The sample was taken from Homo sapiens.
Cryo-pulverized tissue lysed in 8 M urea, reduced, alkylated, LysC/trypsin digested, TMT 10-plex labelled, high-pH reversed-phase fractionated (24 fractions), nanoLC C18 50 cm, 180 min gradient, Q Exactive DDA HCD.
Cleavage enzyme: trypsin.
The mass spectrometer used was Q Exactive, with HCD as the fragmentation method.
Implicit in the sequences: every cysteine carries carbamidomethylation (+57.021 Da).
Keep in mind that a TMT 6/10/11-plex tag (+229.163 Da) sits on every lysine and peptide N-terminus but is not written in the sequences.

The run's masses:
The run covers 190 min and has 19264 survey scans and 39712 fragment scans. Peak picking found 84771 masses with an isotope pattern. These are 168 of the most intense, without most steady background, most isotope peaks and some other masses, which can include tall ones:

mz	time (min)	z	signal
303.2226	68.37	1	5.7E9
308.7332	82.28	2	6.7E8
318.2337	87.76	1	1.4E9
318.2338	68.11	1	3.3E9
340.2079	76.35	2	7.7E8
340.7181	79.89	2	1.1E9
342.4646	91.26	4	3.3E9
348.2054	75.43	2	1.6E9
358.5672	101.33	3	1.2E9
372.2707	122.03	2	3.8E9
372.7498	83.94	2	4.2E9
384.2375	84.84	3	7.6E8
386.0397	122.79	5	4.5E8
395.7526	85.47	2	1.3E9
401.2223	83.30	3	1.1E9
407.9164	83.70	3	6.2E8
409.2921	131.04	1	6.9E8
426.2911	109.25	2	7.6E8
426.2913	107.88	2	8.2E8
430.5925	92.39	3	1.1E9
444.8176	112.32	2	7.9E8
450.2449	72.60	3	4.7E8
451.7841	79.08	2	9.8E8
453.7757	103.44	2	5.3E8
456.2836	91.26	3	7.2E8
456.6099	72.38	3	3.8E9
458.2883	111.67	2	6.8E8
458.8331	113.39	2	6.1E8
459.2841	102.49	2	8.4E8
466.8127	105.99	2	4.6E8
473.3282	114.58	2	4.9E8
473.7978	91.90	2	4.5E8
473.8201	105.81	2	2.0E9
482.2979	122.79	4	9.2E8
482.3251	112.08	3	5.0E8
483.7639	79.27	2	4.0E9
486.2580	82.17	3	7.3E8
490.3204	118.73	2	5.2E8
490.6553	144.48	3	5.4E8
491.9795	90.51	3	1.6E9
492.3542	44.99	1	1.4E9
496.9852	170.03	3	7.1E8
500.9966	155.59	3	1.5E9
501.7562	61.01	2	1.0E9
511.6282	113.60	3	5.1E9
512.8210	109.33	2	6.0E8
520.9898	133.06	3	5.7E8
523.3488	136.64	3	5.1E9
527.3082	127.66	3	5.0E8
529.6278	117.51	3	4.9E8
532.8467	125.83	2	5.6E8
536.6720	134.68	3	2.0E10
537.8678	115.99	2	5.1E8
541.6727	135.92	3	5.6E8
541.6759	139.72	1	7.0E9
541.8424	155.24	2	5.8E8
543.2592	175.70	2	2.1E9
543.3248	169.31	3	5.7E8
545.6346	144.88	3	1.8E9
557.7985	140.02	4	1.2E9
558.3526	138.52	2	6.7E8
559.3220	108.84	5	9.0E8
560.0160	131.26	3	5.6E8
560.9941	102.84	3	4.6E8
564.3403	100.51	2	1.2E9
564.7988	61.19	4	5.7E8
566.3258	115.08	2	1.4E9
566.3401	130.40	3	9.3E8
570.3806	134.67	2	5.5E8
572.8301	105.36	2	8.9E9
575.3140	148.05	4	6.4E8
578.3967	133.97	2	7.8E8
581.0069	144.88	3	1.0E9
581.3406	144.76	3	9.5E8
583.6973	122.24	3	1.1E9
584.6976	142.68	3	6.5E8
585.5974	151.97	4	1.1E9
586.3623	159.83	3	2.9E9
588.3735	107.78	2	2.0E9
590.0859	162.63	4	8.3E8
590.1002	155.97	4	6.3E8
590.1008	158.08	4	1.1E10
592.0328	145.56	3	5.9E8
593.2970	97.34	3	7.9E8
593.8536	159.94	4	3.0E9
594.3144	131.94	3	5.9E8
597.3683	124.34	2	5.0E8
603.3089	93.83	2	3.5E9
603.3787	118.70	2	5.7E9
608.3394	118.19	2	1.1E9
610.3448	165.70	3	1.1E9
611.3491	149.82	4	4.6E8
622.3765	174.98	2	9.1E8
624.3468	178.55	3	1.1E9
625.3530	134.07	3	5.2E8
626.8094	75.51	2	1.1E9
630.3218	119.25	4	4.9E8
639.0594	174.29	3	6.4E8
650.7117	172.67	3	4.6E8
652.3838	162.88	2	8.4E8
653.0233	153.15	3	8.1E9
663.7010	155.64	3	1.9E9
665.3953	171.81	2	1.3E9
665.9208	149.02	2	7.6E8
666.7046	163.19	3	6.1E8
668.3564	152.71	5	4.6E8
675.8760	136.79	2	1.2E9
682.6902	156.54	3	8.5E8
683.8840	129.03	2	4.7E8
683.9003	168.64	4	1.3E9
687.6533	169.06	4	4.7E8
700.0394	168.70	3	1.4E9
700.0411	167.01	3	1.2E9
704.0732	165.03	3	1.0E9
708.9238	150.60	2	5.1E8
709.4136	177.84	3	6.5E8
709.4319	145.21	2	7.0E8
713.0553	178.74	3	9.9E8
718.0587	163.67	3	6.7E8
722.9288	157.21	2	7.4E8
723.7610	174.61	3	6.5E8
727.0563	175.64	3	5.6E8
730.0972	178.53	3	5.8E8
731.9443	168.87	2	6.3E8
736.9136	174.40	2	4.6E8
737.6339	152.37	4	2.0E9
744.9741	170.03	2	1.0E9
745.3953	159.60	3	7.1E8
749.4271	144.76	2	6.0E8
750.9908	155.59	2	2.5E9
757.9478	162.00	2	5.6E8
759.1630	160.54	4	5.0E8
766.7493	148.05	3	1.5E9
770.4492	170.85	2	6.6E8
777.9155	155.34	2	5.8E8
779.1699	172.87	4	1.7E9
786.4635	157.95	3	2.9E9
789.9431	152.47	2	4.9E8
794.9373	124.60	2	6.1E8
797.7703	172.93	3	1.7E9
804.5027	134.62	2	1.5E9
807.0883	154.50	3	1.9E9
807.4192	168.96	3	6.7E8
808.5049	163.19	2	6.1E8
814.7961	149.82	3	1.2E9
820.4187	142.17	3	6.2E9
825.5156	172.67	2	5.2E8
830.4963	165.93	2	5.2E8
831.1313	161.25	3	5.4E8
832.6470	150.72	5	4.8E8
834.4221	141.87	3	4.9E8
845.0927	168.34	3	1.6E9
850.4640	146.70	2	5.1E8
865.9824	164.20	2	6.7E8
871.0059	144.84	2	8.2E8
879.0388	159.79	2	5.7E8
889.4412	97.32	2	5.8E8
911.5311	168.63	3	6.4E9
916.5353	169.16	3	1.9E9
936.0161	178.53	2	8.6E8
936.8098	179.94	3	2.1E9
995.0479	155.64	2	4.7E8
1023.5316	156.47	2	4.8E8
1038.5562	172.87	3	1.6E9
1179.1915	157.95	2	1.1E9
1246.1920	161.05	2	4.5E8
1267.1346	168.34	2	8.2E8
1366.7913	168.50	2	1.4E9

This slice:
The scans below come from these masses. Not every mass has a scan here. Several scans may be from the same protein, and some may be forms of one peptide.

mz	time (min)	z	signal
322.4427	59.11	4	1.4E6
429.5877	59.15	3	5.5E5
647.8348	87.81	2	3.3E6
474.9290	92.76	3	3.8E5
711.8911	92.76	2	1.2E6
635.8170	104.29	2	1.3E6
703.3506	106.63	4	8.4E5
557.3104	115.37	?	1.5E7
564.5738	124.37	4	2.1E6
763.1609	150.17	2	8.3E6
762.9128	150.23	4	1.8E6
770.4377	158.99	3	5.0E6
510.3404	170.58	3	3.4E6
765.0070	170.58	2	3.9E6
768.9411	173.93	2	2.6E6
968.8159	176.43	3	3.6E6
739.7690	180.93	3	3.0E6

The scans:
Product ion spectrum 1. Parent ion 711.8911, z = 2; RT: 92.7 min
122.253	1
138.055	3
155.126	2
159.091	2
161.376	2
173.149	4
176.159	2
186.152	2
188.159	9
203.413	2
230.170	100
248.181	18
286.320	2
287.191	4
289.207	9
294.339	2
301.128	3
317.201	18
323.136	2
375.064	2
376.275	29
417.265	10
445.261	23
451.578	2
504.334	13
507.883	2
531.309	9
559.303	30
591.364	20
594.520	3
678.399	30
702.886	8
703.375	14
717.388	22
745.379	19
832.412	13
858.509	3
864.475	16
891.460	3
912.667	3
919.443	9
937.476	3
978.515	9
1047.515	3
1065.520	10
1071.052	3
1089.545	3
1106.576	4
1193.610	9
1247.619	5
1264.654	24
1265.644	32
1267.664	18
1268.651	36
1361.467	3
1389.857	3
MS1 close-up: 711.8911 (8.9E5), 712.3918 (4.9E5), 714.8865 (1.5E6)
Assigned peaks: y1 +K = 376.275 | y2 +Q = 504.334 | y3 +S = 591.364 | y4 +S = 678.399 | y5 +W = 864.475 | y6 +N = 978.515 | y7 +Q = 1106.576 | b1 +S = 317.201 | b2 +Q = 445.261 | b3 +N = 559.303 | b4 +W = 745.379 | b5 +S = 832.412 | b6 +S = 919.443 | y7-NH3 = 1089.545 | a1 = 289.207 | a2 = 417.265 | a3 = 531.309 | a4 = 717.388 | p-H2O 2+ = 702.886 | p-NH3 2+ = 703.375 | int(NW) = 301.128 | imm W = 159.091 | whole tag = 230.170
Putative IDs: {"SQNWSSQK": 0.99}
From: PHD finger protein 14 (PHF14, O94880)

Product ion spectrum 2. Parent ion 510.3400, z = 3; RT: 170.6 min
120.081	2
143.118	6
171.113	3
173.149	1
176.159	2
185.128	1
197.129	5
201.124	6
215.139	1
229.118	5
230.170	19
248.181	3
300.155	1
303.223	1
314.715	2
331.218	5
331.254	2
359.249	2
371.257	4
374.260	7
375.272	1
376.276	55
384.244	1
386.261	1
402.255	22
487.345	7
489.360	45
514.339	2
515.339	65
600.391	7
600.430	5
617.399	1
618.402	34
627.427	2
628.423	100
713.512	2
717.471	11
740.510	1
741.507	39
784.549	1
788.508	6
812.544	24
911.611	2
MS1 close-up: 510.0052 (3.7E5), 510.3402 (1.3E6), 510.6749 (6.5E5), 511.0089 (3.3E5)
Assigned peaks: y1 +K = 376.276 | y2 +L = 489.360 | y3 +E = 618.402 | y4 +V = 717.471 | y5 +A = 788.508 | b1 +T = 331.218 | b2 +A = 402.255 | b3 +L = 515.339 | b4 +L = 628.423 | b5 +L = 741.507 | b6 +A = 812.544 | b7 +V = 911.611 | y1-NH3 = 359.249 | y3-H2O = 600.391 | b2-H2O = 384.244 | a1 = 303.223 | a2 = 374.260 | a3 = 487.345 | a4 = 600.430 | a5 = 713.512 | a6 = 784.549 | int(AV-CO) = 143.118 | int(AV) = 171.113 | int(AL) = 185.128 | int(VE-CO) = 201.124 | int(VE) = 229.118 | int(AVE) = 300.155 | whole tag = 230.170
Putative IDs: {"TALLLAVELK": 0.99}
From: 2-5A-dependent ribonuclease (RNASEL, Q05823)

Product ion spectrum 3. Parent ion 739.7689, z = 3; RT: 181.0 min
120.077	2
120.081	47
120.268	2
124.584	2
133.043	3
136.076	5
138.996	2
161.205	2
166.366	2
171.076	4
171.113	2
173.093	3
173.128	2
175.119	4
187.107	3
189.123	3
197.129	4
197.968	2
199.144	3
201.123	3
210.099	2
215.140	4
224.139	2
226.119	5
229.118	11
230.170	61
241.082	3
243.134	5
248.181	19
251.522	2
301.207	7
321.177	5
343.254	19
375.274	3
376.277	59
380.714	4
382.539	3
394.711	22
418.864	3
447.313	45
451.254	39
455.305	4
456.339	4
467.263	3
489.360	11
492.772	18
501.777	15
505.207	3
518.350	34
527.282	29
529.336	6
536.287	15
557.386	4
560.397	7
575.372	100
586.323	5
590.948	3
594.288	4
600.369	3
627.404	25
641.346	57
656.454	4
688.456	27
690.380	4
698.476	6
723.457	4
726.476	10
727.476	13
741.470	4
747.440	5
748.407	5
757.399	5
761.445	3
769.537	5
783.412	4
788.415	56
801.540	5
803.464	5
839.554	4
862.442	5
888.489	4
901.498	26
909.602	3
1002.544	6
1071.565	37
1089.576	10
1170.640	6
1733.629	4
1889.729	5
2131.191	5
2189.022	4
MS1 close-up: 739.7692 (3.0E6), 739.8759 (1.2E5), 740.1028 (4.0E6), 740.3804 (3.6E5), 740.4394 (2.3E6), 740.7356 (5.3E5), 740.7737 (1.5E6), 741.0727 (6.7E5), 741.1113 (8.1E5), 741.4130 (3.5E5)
Assigned peaks: y1 +K = 376.277 | y2 +A = 447.313 | y3 +A = 518.350 | y4 +G = 575.372 | y5 +I = 688.456 | y6 +L = 801.540 | b1 +A = 301.207 | b4 +PNE = 641.346 | b5 +F = 788.415 | b6 +L = 901.498 | b7 +T = 1002.544 | b8 +S = 1089.576 | b8-H2O = 1071.565 | b9-H2O = 1170.640 | int(IG) = 171.113 | int(SV) = 187.107 | int(LT-H2O) = 197.129 | int(VV) = 199.144 | int(VE-CO) = 201.123 | int(LT) = 215.140 | int(VE) = 229.118 | int(EL) = 243.134 | imm F = 120.081 | whole tag = 230.170
Putative IDs: {"APNEFLTSVVELIGAAK": 0.99}
From: CNK3/IPCEF1 fusion protein (CNK3/IPCEF1, G9CGD6) (or a close relative)

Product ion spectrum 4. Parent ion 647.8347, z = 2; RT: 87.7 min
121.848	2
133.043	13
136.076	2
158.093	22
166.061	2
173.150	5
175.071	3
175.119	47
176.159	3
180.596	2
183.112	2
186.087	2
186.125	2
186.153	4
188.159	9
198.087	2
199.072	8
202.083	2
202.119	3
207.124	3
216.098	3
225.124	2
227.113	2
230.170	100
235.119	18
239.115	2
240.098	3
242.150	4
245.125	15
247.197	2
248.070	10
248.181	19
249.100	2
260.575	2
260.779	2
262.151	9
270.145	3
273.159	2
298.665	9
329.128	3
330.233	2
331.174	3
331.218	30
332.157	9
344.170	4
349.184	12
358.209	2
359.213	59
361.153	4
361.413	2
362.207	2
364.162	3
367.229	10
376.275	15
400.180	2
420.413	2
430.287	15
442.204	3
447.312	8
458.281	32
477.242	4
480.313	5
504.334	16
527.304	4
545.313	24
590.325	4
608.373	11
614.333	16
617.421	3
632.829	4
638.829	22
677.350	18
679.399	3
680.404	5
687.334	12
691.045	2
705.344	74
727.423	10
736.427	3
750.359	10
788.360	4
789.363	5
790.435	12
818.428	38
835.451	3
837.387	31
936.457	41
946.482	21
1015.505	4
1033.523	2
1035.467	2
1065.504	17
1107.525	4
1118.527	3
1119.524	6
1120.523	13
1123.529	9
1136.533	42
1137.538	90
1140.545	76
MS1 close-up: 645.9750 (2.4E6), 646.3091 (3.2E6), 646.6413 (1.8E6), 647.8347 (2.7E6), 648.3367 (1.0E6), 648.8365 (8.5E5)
Assigned peaks: y1 +R = 175.119 | y2 +S = 262.151 | y3 +S = 349.184 | y4 +Q = 477.242 | y5 +L = 590.325 | y6 +C = 750.359 | y7 +S = 837.387 | y8 +V = 936.457 | b1 +E = 359.213 | b2 +V = 458.281 | b3 +S = 545.313 | b4 +C = 705.344 | b5 +L = 818.428 | b6 +Q = 946.482 | b7 +S = 1033.523 | y1-NH3 = 158.093 | y2-NH3 = 245.125 | y3-H2O = 331.174 | y3-NH3 = 332.157 | b3-H2O = 527.304 | b4-H2O = 687.334 | b7-H2O = 1015.505 | a1 = 331.218 | a2 = 430.287 | a4 = 677.350 | a5 = 790.435 | p-H2O 2+ = 638.829 | int(SS) = 175.071 | int(QS-H2O) = 198.087 | int(QS) = 216.098 | int(LQ) = 242.150 | int(SC) = 248.070 | int(SCL) = 361.153 | imm C(cam) = 133.043 | whole tag = 230.170
Putative IDs: {"EVSCLQSSR": 0.99}
From: 2-5A-dependent ribonuclease (RNASEL, Q05823)

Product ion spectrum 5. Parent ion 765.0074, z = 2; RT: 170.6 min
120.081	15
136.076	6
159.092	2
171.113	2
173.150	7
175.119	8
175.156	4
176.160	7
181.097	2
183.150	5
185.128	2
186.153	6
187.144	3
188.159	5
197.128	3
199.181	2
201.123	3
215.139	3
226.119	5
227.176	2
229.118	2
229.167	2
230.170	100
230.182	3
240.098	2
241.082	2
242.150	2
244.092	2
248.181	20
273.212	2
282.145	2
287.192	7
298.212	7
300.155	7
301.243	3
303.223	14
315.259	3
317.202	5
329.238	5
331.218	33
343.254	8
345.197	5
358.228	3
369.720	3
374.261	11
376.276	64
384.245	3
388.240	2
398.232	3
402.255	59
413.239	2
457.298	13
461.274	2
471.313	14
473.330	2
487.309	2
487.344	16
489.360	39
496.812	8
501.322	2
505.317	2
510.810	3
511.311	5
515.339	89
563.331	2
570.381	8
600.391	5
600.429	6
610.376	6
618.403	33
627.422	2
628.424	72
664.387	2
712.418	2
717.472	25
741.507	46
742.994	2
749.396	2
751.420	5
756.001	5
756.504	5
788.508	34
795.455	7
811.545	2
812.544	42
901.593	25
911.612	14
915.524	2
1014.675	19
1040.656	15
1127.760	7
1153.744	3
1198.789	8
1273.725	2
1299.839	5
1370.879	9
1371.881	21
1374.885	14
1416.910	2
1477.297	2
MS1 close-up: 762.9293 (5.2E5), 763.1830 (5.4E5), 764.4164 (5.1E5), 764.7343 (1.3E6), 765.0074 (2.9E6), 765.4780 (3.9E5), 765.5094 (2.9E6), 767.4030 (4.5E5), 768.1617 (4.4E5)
Same neutral mass as scan 2, in a different charge state and at about the same time. Recurring here: scan 2's b5, b6, b7, y1, y2, y3, y4 and y5.
Assigned peaks: y1 +K = 376.276 | y2 +L = 489.360 | y3 +E = 618.403 | y4 +V = 717.472 | y5 +A = 788.508 | y6 +L = 901.593 | y7 +L = 1014.675 | y8 +L = 1127.760 | y9 +A = 1198.789 | b1 +T = 331.218 | b2 +A = 402.255 | b3 +L = 515.339 | b4 +L = 628.424 | b5 +L = 741.507 | b6 +A = 812.544 | b7 +V = 911.612 | b8 +E = 1040.656 | b9 +L = 1153.744 | y3-H2O = 600.391 | b2-H2O = 384.245 | a1 = 303.223 | a2 = 374.261 | a3 = 487.344 | a4 = 600.429 | p-H2O 2+ = 756.001 | int(AV) = 171.113 | int(AL) = 185.128 | int(LL-CO) = 199.181 | int(VE-CO) = 201.123 | int(LL) = 227.176 | int(VE) = 229.118 | int(AVE-H2O) = 282.145 | int(ALL) = 298.212 | int(AVE) = 300.155 | int(LAVE) = 413.239 | whole tag = 230.170 | p-H2O 2+ 13C = 756.504
Putative IDs: {"TALLLAVELK": 0.99}
From: 2-5A-dependent ribonuclease (RNASEL, Q05823)

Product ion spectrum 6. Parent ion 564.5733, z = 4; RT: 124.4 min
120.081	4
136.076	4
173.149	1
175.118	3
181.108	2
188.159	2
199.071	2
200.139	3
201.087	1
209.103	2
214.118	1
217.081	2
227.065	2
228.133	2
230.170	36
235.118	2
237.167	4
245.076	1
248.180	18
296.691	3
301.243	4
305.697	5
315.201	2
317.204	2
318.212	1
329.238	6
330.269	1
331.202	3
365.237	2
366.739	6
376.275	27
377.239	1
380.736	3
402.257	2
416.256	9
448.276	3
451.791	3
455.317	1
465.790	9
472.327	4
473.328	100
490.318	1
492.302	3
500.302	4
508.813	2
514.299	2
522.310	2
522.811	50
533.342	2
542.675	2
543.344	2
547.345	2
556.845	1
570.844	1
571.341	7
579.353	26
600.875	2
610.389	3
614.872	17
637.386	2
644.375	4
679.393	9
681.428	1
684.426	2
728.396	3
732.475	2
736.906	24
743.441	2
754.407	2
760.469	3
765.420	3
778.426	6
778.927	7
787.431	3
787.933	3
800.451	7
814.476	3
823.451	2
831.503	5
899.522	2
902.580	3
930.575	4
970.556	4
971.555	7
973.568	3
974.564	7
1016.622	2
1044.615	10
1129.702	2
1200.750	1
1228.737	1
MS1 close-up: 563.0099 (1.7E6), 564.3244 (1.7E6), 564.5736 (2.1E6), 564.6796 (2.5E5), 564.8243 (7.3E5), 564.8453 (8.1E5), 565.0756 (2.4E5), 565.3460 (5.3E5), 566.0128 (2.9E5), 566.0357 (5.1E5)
Assigned peaks: y1 +K = 376.275 | y2 +P = 473.328 | y2 2+ = 237.167 | y3 +H = 610.389 | y3 2+ = 305.697 | y4 +A = 681.428 | b2 +RF = 533.342 | b3 2+ +Q = 331.202 | b4 +V = 760.469 | b4 2+ = 380.736 | b5 +A = 831.503 | b5 2+ = 416.256 | b6 +V = 930.575 | b6 2+ = 465.790 | b7 +N = 1044.615 | b7 2+ = 522.811 | b8 2+ +L = 579.353 | b9 +A = 1228.737 | b9 2+ = 614.872 | b10 2+ +E = 679.393 | b11 2+ +D = 736.906 | b12 2+ +T = 787.431 | y2-H2O = 455.317 | b3-NH3 = 644.375 | b4-NH3 = 743.441 | b5-NH3 = 814.476 | b7-NH3 2+ = 514.299 | b8-NH3 2+ = 570.844 | b11-NH3 2+ = 728.396 | b12-H2O 2+ = 778.426 | a4 = 732.475 | a6 = 902.580 | a7 = 1016.622 | int(AH-CO) = 181.108 | int(DT-H2O) = 199.071 | int(QV-CO) = 200.139 | int(AE) = 201.087 | int(AH) = 209.103 | int(VN) = 214.118 | int(DT) = 217.081 | int(ED-H2O) = 227.065 | int(QV) = 228.133 | int(HP) = 235.118 | int(ED) = 245.076 | imm F = 120.081 | whole tag = 230.170 | b8-NH3 2+ 13C = 571.341 | b12-H2O 2+ 13C = 778.927 | b12 2+ 13C = 787.933
Putative IDs: {"RFQVAVNLAEDTAHPK as its M+1 isotope": 0.99}
From: E3 ubiquitin-protein ligase TRIM4 (TRIM4, Q9C037)

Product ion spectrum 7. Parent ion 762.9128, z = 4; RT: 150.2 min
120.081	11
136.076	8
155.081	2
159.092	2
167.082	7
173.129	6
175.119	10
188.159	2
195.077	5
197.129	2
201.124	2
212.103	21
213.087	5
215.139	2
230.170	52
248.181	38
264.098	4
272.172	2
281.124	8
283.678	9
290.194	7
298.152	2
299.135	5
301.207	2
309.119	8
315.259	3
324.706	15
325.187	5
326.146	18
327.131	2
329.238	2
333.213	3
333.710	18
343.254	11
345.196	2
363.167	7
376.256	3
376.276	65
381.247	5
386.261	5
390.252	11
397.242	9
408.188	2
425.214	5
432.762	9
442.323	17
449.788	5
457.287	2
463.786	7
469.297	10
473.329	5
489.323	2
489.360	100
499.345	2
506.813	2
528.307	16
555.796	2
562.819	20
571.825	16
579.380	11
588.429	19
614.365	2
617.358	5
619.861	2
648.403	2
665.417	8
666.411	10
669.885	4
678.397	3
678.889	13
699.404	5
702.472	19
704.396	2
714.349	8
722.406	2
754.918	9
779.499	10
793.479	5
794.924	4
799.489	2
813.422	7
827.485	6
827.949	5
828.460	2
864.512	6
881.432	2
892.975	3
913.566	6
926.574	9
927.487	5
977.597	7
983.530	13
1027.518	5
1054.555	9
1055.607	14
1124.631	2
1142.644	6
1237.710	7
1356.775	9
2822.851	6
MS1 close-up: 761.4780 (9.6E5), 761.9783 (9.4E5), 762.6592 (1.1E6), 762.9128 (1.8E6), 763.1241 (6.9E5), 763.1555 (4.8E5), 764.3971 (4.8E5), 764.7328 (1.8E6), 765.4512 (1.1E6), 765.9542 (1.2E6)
Assigned peaks: y1 +K = 376.276 | y2 +L = 489.360 | y3 +V = 588.429 | y4 +N = 702.472 | y6 +PN = 913.566 | y6 2+ = 457.287 | b1 +L = 343.254 | b2 +V = 442.323 | b3 +H = 579.380 | b3 2+ = 290.194 | b4 +S = 666.411 | b4 2+ = 333.710 | b5 +L = 779.499 | b5 2+ = 390.252 | b6 +F = 926.574 | b6 2+ = 463.786 | b7 +E = 1055.607 | b7 2+ = 528.307 | b8 +S = 1142.644 | b8 2+ = 571.825 | y5-NH3 = 799.489 | b4-H2O = 648.403 | b4-H2O 2+ = 324.706 | b5-H2O 2+ = 381.247 | b8-H2O = 1124.631 | b8-H2O 2+ = 562.819 | b9-H2O = 1237.710 | a1 = 315.259 | int(SL-CO) = 173.129 | int(SL) = 201.124 | int(NP) = 212.103 | int(SNP-H2O) = 281.124 | int(SNP) = 299.135 | int(NPN) = 326.146 | int(PNNV) = 425.214 | imm F = 120.081 | whole tag = 230.170
Putative IDs: {"LVHSLFESIM[+15.9949]STQESSNPNNVLK": 0.90}
From: Phosphoribosylformylglycinamidine synthase (PFAS, O15067)

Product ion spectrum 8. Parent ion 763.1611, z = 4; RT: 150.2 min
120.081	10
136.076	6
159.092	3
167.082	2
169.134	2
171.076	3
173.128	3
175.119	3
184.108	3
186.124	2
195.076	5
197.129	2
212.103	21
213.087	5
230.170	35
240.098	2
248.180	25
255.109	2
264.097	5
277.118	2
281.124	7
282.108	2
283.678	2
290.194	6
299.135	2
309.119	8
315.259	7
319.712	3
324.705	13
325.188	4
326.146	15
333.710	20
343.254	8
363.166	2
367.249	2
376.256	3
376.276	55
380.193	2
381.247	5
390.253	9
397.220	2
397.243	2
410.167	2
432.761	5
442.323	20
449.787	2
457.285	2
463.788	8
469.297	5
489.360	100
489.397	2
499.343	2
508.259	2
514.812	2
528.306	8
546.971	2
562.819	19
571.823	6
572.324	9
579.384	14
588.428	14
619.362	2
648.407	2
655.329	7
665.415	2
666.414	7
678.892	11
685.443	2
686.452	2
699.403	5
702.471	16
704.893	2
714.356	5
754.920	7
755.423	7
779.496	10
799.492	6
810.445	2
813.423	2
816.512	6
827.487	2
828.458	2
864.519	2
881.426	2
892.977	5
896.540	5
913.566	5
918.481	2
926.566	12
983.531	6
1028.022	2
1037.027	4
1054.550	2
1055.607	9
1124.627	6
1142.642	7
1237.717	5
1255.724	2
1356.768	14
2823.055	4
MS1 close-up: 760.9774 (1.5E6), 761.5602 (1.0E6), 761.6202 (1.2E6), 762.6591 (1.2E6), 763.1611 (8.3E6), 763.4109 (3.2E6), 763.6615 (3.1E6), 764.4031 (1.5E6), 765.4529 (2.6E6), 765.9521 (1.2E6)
Assigned peaks: y1 +K = 376.276 | y2 +L = 489.360 | y3 +V = 588.428 | y4 +N = 702.471 | y5 +N = 816.512 | y6 +P = 913.566 | y6 2+ = 457.285 | b1 +L = 343.254 | b2 +V = 442.323 | b3 +H = 579.384 | b3 2+ = 290.194 | b4 +S = 666.414 | b4 2+ = 333.710 | b5 +L = 779.496 | b5 2+ = 390.253 | b6 +F = 926.566 | b6 2+ = 463.788 | b7 +E = 1055.607 | b7 2+ = 528.306 | b8 +S = 1142.642 | b8 2+ = 571.823 | b9 +I = 1255.724 | y4-NH3 = 685.443 | y5-NH3 = 799.492 | y6-NH3 = 896.540 | b4-H2O = 648.407 | b4-H2O 2+ = 324.705 | b5-H2O 2+ = 381.247 | b8-H2O = 1124.627 | b8-H2O 2+ = 562.819 | b9-H2O = 1237.717 | b9-H2O 2+ = 619.362 | a1 = 315.259 | int(NP-CO) = 184.108 | int(NP) = 212.103 | int(FE) = 277.118 | int(SNP-H2O) = 281.124 | int(SNP) = 299.135 | int(NPN) = 326.146 | imm F = 120.081 | whole tag = 230.170 | b8 2+ 13C = 572.324 | y4-NH3 13C = 686.452
Putative IDs: {"LVHSLFESIM[+15.9949]STQESSNPNNVLK as its M+1 isotope": 0.95}
From: Phosphoribosylformylglycinamidine synthase (PFAS, O15067)

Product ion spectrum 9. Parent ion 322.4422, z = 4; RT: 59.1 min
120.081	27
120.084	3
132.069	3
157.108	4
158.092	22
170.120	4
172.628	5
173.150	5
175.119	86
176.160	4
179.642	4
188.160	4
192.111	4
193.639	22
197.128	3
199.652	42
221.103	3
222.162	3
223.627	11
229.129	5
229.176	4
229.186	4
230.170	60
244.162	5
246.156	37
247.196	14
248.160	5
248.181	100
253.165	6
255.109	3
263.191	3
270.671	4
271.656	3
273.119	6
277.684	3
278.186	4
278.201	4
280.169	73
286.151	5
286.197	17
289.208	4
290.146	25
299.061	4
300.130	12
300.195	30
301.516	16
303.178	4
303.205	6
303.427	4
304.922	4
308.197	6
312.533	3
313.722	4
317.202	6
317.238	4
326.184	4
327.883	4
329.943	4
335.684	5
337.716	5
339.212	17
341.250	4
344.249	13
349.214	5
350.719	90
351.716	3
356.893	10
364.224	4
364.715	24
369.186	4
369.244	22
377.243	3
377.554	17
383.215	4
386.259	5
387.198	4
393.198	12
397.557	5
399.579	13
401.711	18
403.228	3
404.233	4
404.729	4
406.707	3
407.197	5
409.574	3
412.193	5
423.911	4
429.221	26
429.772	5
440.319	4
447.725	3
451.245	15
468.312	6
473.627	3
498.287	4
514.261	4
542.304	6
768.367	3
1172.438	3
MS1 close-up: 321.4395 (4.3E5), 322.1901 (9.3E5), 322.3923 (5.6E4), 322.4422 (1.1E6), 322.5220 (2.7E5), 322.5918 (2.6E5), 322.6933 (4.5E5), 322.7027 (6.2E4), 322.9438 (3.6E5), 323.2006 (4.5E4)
Assigned peaks: y1 +R = 175.119 | y2 +D = 290.146 | y3 2+ +R = 223.627 | y4 2+ +L = 280.169 | y6 2+ +NE = 401.711 | y7 2+ +V = 451.245 | b1 2+ +R = 193.639 | b3 2+ +VN = 300.195 | b4 2+ +E = 364.715 | y1-H2O = 157.108 | y1-NH3 = 158.092 | y2-NH3 = 273.119 | y3-NH3 = 429.221 | y4-NH3 = 542.304 | y4-NH3 2+ = 271.656 | y5-H2O 2+ = 335.684 | y6-NH3 2+ = 393.198 | b2-NH3 = 468.312 | int(ELRD) = 514.261 | whole tag = 230.170
Putative IDs: {"RVNELRDR": 0.99}
From: Apoptosis-stimulating of p53 protein 2 (TP53BP2, Q13625)

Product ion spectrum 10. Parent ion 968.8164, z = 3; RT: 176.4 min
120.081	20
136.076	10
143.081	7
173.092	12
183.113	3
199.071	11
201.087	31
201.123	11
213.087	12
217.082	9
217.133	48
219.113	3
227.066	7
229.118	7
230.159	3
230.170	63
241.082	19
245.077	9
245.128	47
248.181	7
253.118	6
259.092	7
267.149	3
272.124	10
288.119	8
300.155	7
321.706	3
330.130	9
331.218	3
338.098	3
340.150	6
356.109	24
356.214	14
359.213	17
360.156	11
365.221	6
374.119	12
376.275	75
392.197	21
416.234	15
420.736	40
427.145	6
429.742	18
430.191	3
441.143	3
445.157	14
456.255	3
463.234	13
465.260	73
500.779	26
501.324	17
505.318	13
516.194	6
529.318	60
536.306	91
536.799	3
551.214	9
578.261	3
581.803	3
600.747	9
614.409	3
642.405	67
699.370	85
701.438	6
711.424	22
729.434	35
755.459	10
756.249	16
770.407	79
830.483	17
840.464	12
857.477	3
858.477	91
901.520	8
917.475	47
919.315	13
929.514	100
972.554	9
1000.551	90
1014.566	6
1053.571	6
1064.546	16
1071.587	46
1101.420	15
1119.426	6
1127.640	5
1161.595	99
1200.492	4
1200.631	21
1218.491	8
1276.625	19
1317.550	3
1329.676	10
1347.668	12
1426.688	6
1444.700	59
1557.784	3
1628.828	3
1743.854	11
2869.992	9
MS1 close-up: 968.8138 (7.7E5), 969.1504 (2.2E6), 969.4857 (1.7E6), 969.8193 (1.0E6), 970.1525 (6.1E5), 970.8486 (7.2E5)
Assigned peaks: y1 +K = 376.275 | y2 +C = 536.306 | y3 +Y = 699.370 | y4 +A = 770.407 | y5 +F = 917.475 | y6 +F = 1064.546 | y7 +P = 1161.595 | y8 +D = 1276.625 | y9 +A = 1347.668 | b1 +E = 359.213 | b2 +G = 416.234 | b3 +L = 529.318 | b4 +L = 642.405 | b5 +S = 729.434 | b6 +E = 858.477 | b7 +A = 929.514 | b8 +A = 1000.551 | b9 +A = 1071.587 | b10 +E = 1200.631 | b11 +E = 1329.676 | b12 +D = 1444.700 | b13 +I = 1557.784 | b14 +A = 1628.828 | b15 +D = 1743.854 | b5-H2O = 711.424 | b6-H2O = 840.464 | b9-H2O = 1053.571 | b12-H2O = 1426.688 | a1 = 331.218 | a3 = 501.324 | a4 = 614.409 | a5 = 701.438 | a6 = 830.483 | a7 = 901.520 | a8 = 972.554 | int(AA) = 143.081 | int(EA-CO) = 173.092 | int(LS-H2O) = 183.113 | int(SE-H2O) = 199.071 | int(EA) = 201.087 | int(LS) = 201.123 | int(DP) = 213.087 | int(SE) = 217.082 | int(PF-CO) = 217.133 | int(FA) = 219.113 | int(ED-H2O) = 227.066 | int(DI) = 229.118 | int(EE-H2O) = 241.082 | int(ED) = 245.077 | int(PF) = 245.128 | int(EE) = 259.092 | int(EAA) = 272.124 | int(SEA) = 288.119 | int(DIA) = 300.155 | int(AEE) = 330.130 | int(EED-H2O) = 356.109 | int(DPF) = 360.156 | int(EED) = 374.119 | int(PFF) = 392.197 | int(AEED) = 445.157 | int(PFFA) = 463.234 | imm F = 120.081 | imm Y = 136.076 | whole tag = 230.170
Putative IDs: {"EGLLSEAAAEEDIADPFFAYCK": 0.99}
From: PHD finger protein 14 (PHF14, O94880)

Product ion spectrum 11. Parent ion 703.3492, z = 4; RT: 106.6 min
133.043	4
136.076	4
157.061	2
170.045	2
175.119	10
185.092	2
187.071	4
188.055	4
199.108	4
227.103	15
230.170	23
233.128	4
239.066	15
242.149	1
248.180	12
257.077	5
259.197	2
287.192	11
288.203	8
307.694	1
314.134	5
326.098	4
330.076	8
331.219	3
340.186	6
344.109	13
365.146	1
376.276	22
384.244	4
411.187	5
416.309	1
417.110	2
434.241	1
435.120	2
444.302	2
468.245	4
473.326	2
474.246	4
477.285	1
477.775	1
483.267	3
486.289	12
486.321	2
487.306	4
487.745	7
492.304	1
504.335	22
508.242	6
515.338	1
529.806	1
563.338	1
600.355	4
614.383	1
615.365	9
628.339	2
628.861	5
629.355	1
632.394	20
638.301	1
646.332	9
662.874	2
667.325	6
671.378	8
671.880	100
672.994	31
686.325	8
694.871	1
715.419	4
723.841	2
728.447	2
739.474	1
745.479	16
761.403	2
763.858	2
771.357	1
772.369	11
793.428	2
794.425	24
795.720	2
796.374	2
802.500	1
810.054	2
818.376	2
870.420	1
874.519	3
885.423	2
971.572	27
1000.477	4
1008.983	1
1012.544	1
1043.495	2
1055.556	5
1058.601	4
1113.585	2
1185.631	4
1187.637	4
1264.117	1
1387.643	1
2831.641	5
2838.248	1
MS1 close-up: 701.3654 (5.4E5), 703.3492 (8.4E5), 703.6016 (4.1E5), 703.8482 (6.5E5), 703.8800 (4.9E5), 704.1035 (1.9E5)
Assigned peaks: y1 +R = 175.119 | y5 = 483.267 | y6 +Y = 646.332 | y8 +GD = 818.376 | y9 2+ +R = 487.745 | y13 2+ = 723.841 | y14 2+ +P = 772.369 | y18 2+ = 1008.983 | y18 3+ = 672.994 | b1 +G = 287.192 | b2 +P = 384.244 | b6 = 794.425 | b20 3+ = 795.720 | y14-NH3 2+ = 763.858 | y16-NH3 2+ = 870.420 | y18-NH3 2+ = 1000.477 | a1 = 259.197 | int(PTD) = 314.134 | int(PPTD) = 411.187 | int(PYGR) = 474.246 | int(PPPTD) = 508.242 | int(PPYDRG) = 686.325 | imm Y = 136.076 | whole tag = 230.170
Putative IDs: {"GPPPTDPYGRPPPYDRGDYGPPGR": 0.90}
From: Cleavage and polyadenylation specificity factor subunit 6 (CPSF6, Q16630)

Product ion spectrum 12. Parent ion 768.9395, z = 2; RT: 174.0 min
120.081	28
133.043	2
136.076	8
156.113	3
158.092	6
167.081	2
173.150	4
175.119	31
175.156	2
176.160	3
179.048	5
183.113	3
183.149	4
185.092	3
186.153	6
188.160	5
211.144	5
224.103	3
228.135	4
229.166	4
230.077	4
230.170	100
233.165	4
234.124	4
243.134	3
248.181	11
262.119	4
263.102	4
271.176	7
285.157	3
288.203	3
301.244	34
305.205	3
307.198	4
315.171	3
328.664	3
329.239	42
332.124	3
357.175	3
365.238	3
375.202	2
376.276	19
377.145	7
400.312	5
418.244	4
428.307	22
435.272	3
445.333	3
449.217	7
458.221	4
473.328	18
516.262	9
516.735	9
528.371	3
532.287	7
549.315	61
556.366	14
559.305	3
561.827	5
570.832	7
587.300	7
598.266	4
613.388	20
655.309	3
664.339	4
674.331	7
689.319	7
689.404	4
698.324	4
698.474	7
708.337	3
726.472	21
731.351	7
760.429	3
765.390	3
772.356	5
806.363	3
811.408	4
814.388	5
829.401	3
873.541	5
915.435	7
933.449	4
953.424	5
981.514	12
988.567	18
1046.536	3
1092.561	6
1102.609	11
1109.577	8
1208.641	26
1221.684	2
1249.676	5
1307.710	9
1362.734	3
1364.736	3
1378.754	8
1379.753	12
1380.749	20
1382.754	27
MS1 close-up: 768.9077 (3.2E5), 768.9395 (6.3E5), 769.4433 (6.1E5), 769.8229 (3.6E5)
Assigned peaks: y1 +R = 175.119 | y2 +L = 288.203 | y3 +F = 435.272 | y4 +N = 549.315 | y5 +D = 664.339 | y6 +F = 811.408 | y8 +GL = 981.514 | y9 +Q = 1109.577 | y10 +V = 1208.641 | b1 +V = 329.239 | b2 +V = 428.307 | b3 +Q = 556.366 | b4 +G = 613.388 | b5 +L = 726.472 | b6 +F = 873.541 | b7 +D = 988.567 | b8 +N = 1102.609 | b9 +F = 1249.676 | y1-NH3 = 158.092 | y2-NH3 = 271.176 | y3-NH3 = 418.244 | y4-NH3 = 532.287 | a1 = 301.244 | a2 = 400.312 | a3 = 528.371 | a5 = 698.474 | a9 = 1221.684 | p-NH3 2+ = 760.429 | int(VQ) = 228.135 | int(DN) = 230.077 | int(NF-CO) = 234.124 | int(NF) = 262.119 | int(FD) = 263.102 | int(VQG) = 285.157 | int(NFL) = 375.202 | int(FDN) = 377.145 | imm F = 120.081 | whole tag = 230.170
Putative IDs: {"VVQGLFDNFLR": 0.99}
From: Chromosome transmission fidelity protein 18 homolog (CHTF18, Q8WVB6)

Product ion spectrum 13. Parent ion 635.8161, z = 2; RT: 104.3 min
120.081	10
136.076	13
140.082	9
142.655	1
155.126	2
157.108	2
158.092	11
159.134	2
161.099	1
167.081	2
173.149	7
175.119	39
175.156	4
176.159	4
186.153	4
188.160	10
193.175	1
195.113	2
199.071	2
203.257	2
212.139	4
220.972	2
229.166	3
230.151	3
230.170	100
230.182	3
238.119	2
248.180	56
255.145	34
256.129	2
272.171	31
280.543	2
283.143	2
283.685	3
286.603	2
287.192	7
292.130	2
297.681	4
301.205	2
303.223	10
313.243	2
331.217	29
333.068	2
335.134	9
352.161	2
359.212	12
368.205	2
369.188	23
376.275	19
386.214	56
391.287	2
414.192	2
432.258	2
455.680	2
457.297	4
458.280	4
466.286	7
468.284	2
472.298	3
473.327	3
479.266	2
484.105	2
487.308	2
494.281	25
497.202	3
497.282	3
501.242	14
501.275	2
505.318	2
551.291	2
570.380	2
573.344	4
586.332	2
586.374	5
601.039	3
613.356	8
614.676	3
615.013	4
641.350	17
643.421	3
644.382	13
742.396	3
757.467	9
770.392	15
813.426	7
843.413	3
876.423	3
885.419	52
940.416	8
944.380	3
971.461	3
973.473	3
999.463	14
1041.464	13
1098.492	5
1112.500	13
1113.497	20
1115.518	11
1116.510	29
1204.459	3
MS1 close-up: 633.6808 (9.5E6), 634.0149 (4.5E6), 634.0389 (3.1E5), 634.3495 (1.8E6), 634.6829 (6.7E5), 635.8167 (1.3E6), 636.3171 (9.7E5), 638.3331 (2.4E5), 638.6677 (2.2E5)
Assigned peaks: y1 +R = 175.119 | y2 +P = 272.171 | y3 +N = 386.214 | y4 +D = 501.242 | y7 +YFE = 940.416 | b1 +T = 331.217 | b2 +Y = 494.281 | b3 +F = 641.350 | b4 +E = 770.392 | b5 +D = 885.419 | b6 +N = 999.463 | y1-H2O = 157.108 | y1-NH3 = 158.092 | y2-NH3 = 255.145 | y3-H2O = 368.205 | y3-NH3 = 369.188 | a1 = 303.223 | a2 = 466.286 | a3 = 613.356 | a4 = 742.396 | a6 = 971.461 | imm F = 120.081 | imm Y = 136.076 | whole tag = 230.170
Putative IDs: {"TYFEDNPR": 0.99}
From: Probable ATP-dependent RNA helicase DDX56 (DDX56, Q9NY93)

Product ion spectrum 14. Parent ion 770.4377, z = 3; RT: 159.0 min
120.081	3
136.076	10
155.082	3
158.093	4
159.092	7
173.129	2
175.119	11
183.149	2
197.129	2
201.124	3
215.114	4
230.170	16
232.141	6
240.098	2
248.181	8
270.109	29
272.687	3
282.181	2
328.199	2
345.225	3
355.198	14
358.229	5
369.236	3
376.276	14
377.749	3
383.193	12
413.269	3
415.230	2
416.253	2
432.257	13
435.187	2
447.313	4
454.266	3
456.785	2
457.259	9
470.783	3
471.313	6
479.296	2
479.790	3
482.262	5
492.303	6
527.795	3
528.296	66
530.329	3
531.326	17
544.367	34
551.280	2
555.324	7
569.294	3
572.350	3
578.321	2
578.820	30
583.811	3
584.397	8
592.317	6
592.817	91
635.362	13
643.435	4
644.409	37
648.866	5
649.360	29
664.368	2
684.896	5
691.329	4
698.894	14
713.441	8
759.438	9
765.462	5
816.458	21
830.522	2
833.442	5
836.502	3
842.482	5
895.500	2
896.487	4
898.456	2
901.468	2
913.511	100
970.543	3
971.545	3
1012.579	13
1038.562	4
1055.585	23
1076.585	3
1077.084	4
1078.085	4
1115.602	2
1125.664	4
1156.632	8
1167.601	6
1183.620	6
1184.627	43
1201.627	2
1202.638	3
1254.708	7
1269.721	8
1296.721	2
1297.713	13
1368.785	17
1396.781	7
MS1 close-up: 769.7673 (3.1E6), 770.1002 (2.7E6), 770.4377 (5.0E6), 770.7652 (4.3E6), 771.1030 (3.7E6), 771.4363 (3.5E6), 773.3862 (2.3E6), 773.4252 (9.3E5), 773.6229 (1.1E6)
Assigned peaks: y1 +R = 175.119 | y2 +G = 232.141 | y3 +I = 345.225 | y4 +S = 432.257 | y5 +V = 531.326 | y6 +I = 644.409 | y7 +D = 759.438 | y8 +G = 816.458 | y9 +P = 913.511 | y9 2+ = 457.259 | y10 +V = 1012.579 | y11 +I = 1125.664 | y12 +E = 1254.708 | b1 +W = 416.253 | b2 +R = 572.350 | b6 2+ = 470.783 | b7 +D = 1055.585 | b7 2+ = 528.296 | b8 +E = 1184.627 | b8 2+ = 592.817 | b9 +I = 1297.713 | b9 2+ = 649.360 | b10 +V = 1396.781 | b10 2+ = 698.894 | b13 2+ +PGD = 833.442 | y1-NH3 = 158.093 | y2-NH3 = 215.114 | y3-NH3 = 328.199 | y4-NH3 = 415.230 | y9-H2O = 895.500 | y9-NH3 = 896.487 | b2-NH3 = 555.324 | b4-NH3 = 765.462 | b5-NH3 = 836.502 | b7-NH3 = 1038.562 | b8-NH3 = 1167.601 | b8-H2O 2+ = 583.811 | a8 = 1156.632 | a9 = 1269.721 | a10 = 1368.785 | int(PG) = 155.082 | int(SI-CO) = 173.129 | int(VP) = 197.129 | int(SI) = 201.124 | int(PGD) = 270.109 | int(PIA) = 282.181 | int(PGDI) = 383.193 | int(PGDIV) = 482.262 | int(PGDIVS) = 569.294 | imm W = 159.092 | whole tag = 230.170
Putative IDs: {"WRPIASDEIVPGDIVSIGR": 0.90}
From: Endoplasmic reticulum transmembrane helix translocase (ATP13A1, Q9HD20)
Further peaks fit a co-eluting peptide: QIIEEQSGSYIWVPAK [z=3] - y1 = 376.276 | y2 = 447.313 | b2 = 471.313 | y3 = 544.367 | b3 = 584.397 | y4 = 643.435 | b4 = 713.441 | b5 = 842.482 | b6 = 970.543 | b9 = 1201.627

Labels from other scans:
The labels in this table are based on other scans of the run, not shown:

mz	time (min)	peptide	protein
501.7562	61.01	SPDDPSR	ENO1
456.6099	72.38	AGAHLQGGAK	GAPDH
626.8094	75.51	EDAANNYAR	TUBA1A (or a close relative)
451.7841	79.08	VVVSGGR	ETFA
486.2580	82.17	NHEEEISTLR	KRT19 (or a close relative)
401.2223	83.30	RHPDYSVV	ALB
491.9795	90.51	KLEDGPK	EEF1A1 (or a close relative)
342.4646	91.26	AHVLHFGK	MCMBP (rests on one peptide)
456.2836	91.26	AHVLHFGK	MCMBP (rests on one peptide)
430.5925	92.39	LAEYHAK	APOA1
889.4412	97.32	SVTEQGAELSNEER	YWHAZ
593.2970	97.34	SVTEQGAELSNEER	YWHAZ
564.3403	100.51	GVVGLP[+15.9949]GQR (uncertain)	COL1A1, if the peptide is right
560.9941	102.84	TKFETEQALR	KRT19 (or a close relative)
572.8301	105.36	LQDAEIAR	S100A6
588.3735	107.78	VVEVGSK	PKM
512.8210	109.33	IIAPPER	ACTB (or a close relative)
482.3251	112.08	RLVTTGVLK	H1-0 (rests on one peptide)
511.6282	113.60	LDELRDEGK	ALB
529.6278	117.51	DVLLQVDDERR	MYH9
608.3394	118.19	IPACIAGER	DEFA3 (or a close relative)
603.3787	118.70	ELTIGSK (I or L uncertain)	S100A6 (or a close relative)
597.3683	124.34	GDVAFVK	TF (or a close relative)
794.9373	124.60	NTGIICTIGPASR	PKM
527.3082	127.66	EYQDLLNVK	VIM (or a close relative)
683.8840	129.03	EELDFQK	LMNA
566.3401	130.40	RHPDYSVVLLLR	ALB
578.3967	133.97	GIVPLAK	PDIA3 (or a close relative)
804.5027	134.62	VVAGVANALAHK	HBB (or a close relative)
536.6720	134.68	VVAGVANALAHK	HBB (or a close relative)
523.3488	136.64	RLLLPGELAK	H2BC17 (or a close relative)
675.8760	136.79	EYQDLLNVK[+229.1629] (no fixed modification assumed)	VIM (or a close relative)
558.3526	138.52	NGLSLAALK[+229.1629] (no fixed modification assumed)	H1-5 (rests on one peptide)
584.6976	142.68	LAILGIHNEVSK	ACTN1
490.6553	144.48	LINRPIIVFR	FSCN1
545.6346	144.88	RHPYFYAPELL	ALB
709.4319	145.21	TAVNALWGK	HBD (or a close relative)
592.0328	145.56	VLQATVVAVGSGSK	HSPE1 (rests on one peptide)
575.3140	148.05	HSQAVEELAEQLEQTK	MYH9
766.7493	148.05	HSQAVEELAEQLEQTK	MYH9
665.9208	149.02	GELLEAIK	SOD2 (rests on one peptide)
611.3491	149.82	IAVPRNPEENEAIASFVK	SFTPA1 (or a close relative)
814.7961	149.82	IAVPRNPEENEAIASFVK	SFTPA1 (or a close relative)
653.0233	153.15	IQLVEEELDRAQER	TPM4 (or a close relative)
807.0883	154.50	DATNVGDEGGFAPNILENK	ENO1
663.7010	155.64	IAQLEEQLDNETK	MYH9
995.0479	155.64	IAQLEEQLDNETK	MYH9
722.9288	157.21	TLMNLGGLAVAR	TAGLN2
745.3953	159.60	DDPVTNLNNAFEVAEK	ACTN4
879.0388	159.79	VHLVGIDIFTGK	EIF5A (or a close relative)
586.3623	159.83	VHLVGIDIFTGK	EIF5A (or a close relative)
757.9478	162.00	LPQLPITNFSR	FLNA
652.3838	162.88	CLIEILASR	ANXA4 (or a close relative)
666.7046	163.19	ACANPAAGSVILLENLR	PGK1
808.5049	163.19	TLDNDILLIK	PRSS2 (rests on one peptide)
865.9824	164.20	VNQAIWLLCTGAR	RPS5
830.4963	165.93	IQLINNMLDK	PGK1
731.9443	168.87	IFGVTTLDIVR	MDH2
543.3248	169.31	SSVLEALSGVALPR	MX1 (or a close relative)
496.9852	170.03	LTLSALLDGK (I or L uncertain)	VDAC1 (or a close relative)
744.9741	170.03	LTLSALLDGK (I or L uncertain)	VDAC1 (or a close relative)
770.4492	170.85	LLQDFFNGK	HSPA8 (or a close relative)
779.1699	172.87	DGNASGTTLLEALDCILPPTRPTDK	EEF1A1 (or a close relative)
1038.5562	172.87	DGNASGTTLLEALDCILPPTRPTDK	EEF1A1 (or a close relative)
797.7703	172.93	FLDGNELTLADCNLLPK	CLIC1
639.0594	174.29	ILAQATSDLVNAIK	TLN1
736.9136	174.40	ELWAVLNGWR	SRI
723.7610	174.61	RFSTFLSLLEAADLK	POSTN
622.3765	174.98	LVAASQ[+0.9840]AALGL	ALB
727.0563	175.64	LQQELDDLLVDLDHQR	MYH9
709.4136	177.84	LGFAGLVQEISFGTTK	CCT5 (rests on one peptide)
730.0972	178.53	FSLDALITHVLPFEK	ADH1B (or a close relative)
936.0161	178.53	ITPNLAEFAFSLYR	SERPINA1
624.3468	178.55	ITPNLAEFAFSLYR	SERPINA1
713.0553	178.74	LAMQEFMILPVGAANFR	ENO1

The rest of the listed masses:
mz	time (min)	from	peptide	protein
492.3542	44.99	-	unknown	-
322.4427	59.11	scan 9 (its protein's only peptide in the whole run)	RVNELRDR	TP53BP2 (rests on one peptide)
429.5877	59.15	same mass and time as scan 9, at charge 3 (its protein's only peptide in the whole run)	RVNELRDR	TP53BP2 (rests on one peptide)
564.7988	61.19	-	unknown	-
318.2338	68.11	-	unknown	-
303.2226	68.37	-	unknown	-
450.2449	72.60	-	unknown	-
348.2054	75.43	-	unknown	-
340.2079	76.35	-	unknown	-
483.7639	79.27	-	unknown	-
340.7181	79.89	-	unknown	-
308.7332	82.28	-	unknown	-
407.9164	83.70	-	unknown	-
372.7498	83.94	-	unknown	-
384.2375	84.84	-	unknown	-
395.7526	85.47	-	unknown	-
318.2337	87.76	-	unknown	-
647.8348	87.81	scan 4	EVSCLQSSR	RNASEL
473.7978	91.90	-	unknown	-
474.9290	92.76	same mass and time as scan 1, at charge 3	SQNWSSQK	PHF14
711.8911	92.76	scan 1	SQNWSSQK	PHF14
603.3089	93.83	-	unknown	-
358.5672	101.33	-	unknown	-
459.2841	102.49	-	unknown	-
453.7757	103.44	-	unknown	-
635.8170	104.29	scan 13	TYFEDNPR	DDX56
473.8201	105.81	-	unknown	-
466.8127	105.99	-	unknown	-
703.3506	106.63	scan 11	GPPPTDPYGRPPPYDRGDYGPPGR	CPSF6
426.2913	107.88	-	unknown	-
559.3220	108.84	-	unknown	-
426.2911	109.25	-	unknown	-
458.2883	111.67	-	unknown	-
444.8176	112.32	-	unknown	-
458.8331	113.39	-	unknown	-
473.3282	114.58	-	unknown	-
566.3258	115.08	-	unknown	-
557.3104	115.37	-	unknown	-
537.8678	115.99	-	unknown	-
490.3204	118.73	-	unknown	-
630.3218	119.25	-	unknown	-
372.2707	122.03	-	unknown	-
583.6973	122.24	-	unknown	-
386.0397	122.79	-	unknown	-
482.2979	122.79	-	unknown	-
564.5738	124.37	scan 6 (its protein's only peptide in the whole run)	RFQVAVNLAEDTAHPK as its M+1 isotope	TRIM4 (rests on one peptide)
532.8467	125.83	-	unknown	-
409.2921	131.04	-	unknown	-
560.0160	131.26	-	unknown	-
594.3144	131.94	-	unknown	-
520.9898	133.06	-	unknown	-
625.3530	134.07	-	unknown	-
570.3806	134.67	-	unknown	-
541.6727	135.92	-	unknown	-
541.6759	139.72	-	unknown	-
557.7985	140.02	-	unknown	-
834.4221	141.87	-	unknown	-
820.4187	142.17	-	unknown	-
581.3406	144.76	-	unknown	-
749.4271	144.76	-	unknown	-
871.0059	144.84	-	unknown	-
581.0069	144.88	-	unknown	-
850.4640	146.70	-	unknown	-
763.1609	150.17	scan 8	LVHSLFESIM[+15.9949]STQESSNPNNVLK as its M+1 isotope	PFAS
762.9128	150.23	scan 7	LVHSLFESIM[+15.9949]STQESSNPNNVLK	PFAS
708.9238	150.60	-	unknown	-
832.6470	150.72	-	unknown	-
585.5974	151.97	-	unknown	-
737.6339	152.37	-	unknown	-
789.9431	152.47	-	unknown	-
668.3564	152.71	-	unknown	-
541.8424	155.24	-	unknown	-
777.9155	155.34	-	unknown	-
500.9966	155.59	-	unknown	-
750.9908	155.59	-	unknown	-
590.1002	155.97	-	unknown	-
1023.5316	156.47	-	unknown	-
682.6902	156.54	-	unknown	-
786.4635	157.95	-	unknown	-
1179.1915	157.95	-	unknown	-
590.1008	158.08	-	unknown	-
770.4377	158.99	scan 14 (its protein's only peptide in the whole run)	WRPIASDEIVPGDIVSIGR	ATP13A1 (rests on one peptide)
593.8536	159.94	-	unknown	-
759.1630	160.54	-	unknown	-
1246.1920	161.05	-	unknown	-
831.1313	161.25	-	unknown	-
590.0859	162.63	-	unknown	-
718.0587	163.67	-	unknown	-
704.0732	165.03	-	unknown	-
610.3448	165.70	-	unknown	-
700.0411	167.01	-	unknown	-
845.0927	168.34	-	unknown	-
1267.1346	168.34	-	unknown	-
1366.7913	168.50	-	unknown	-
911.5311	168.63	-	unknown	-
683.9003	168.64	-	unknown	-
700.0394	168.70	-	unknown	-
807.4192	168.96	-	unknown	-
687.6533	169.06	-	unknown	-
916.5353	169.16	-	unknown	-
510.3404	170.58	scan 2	TALLLAVELK	RNASEL
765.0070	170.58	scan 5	TALLLAVELK	RNASEL
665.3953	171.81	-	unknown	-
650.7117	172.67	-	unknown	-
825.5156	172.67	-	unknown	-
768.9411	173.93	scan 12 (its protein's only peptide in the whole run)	VVQGLFDNFLR	CHTF18 (rests on one peptide)
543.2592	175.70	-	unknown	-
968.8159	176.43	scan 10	EGLLSEAAAEEDIADPFFAYCK	PHF14
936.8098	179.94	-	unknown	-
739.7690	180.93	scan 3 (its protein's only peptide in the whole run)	APNEFLTSVVELIGAAK	CNK3/IPCEF1 (or a close relative) (rests on one peptide)

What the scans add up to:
- Scans 1 and 10: 2 peptides of PHD finger protein 14 (PHF14, O94880). These scans cover residues 308-315 and 475-496 of its 948 residues.
- Scans 2, 4 and 5: 2 peptides of 2-5A-dependent ribonuclease (RNASEL, Q05823). These scans cover residues 275-284 and 404-412 of its 741 residues.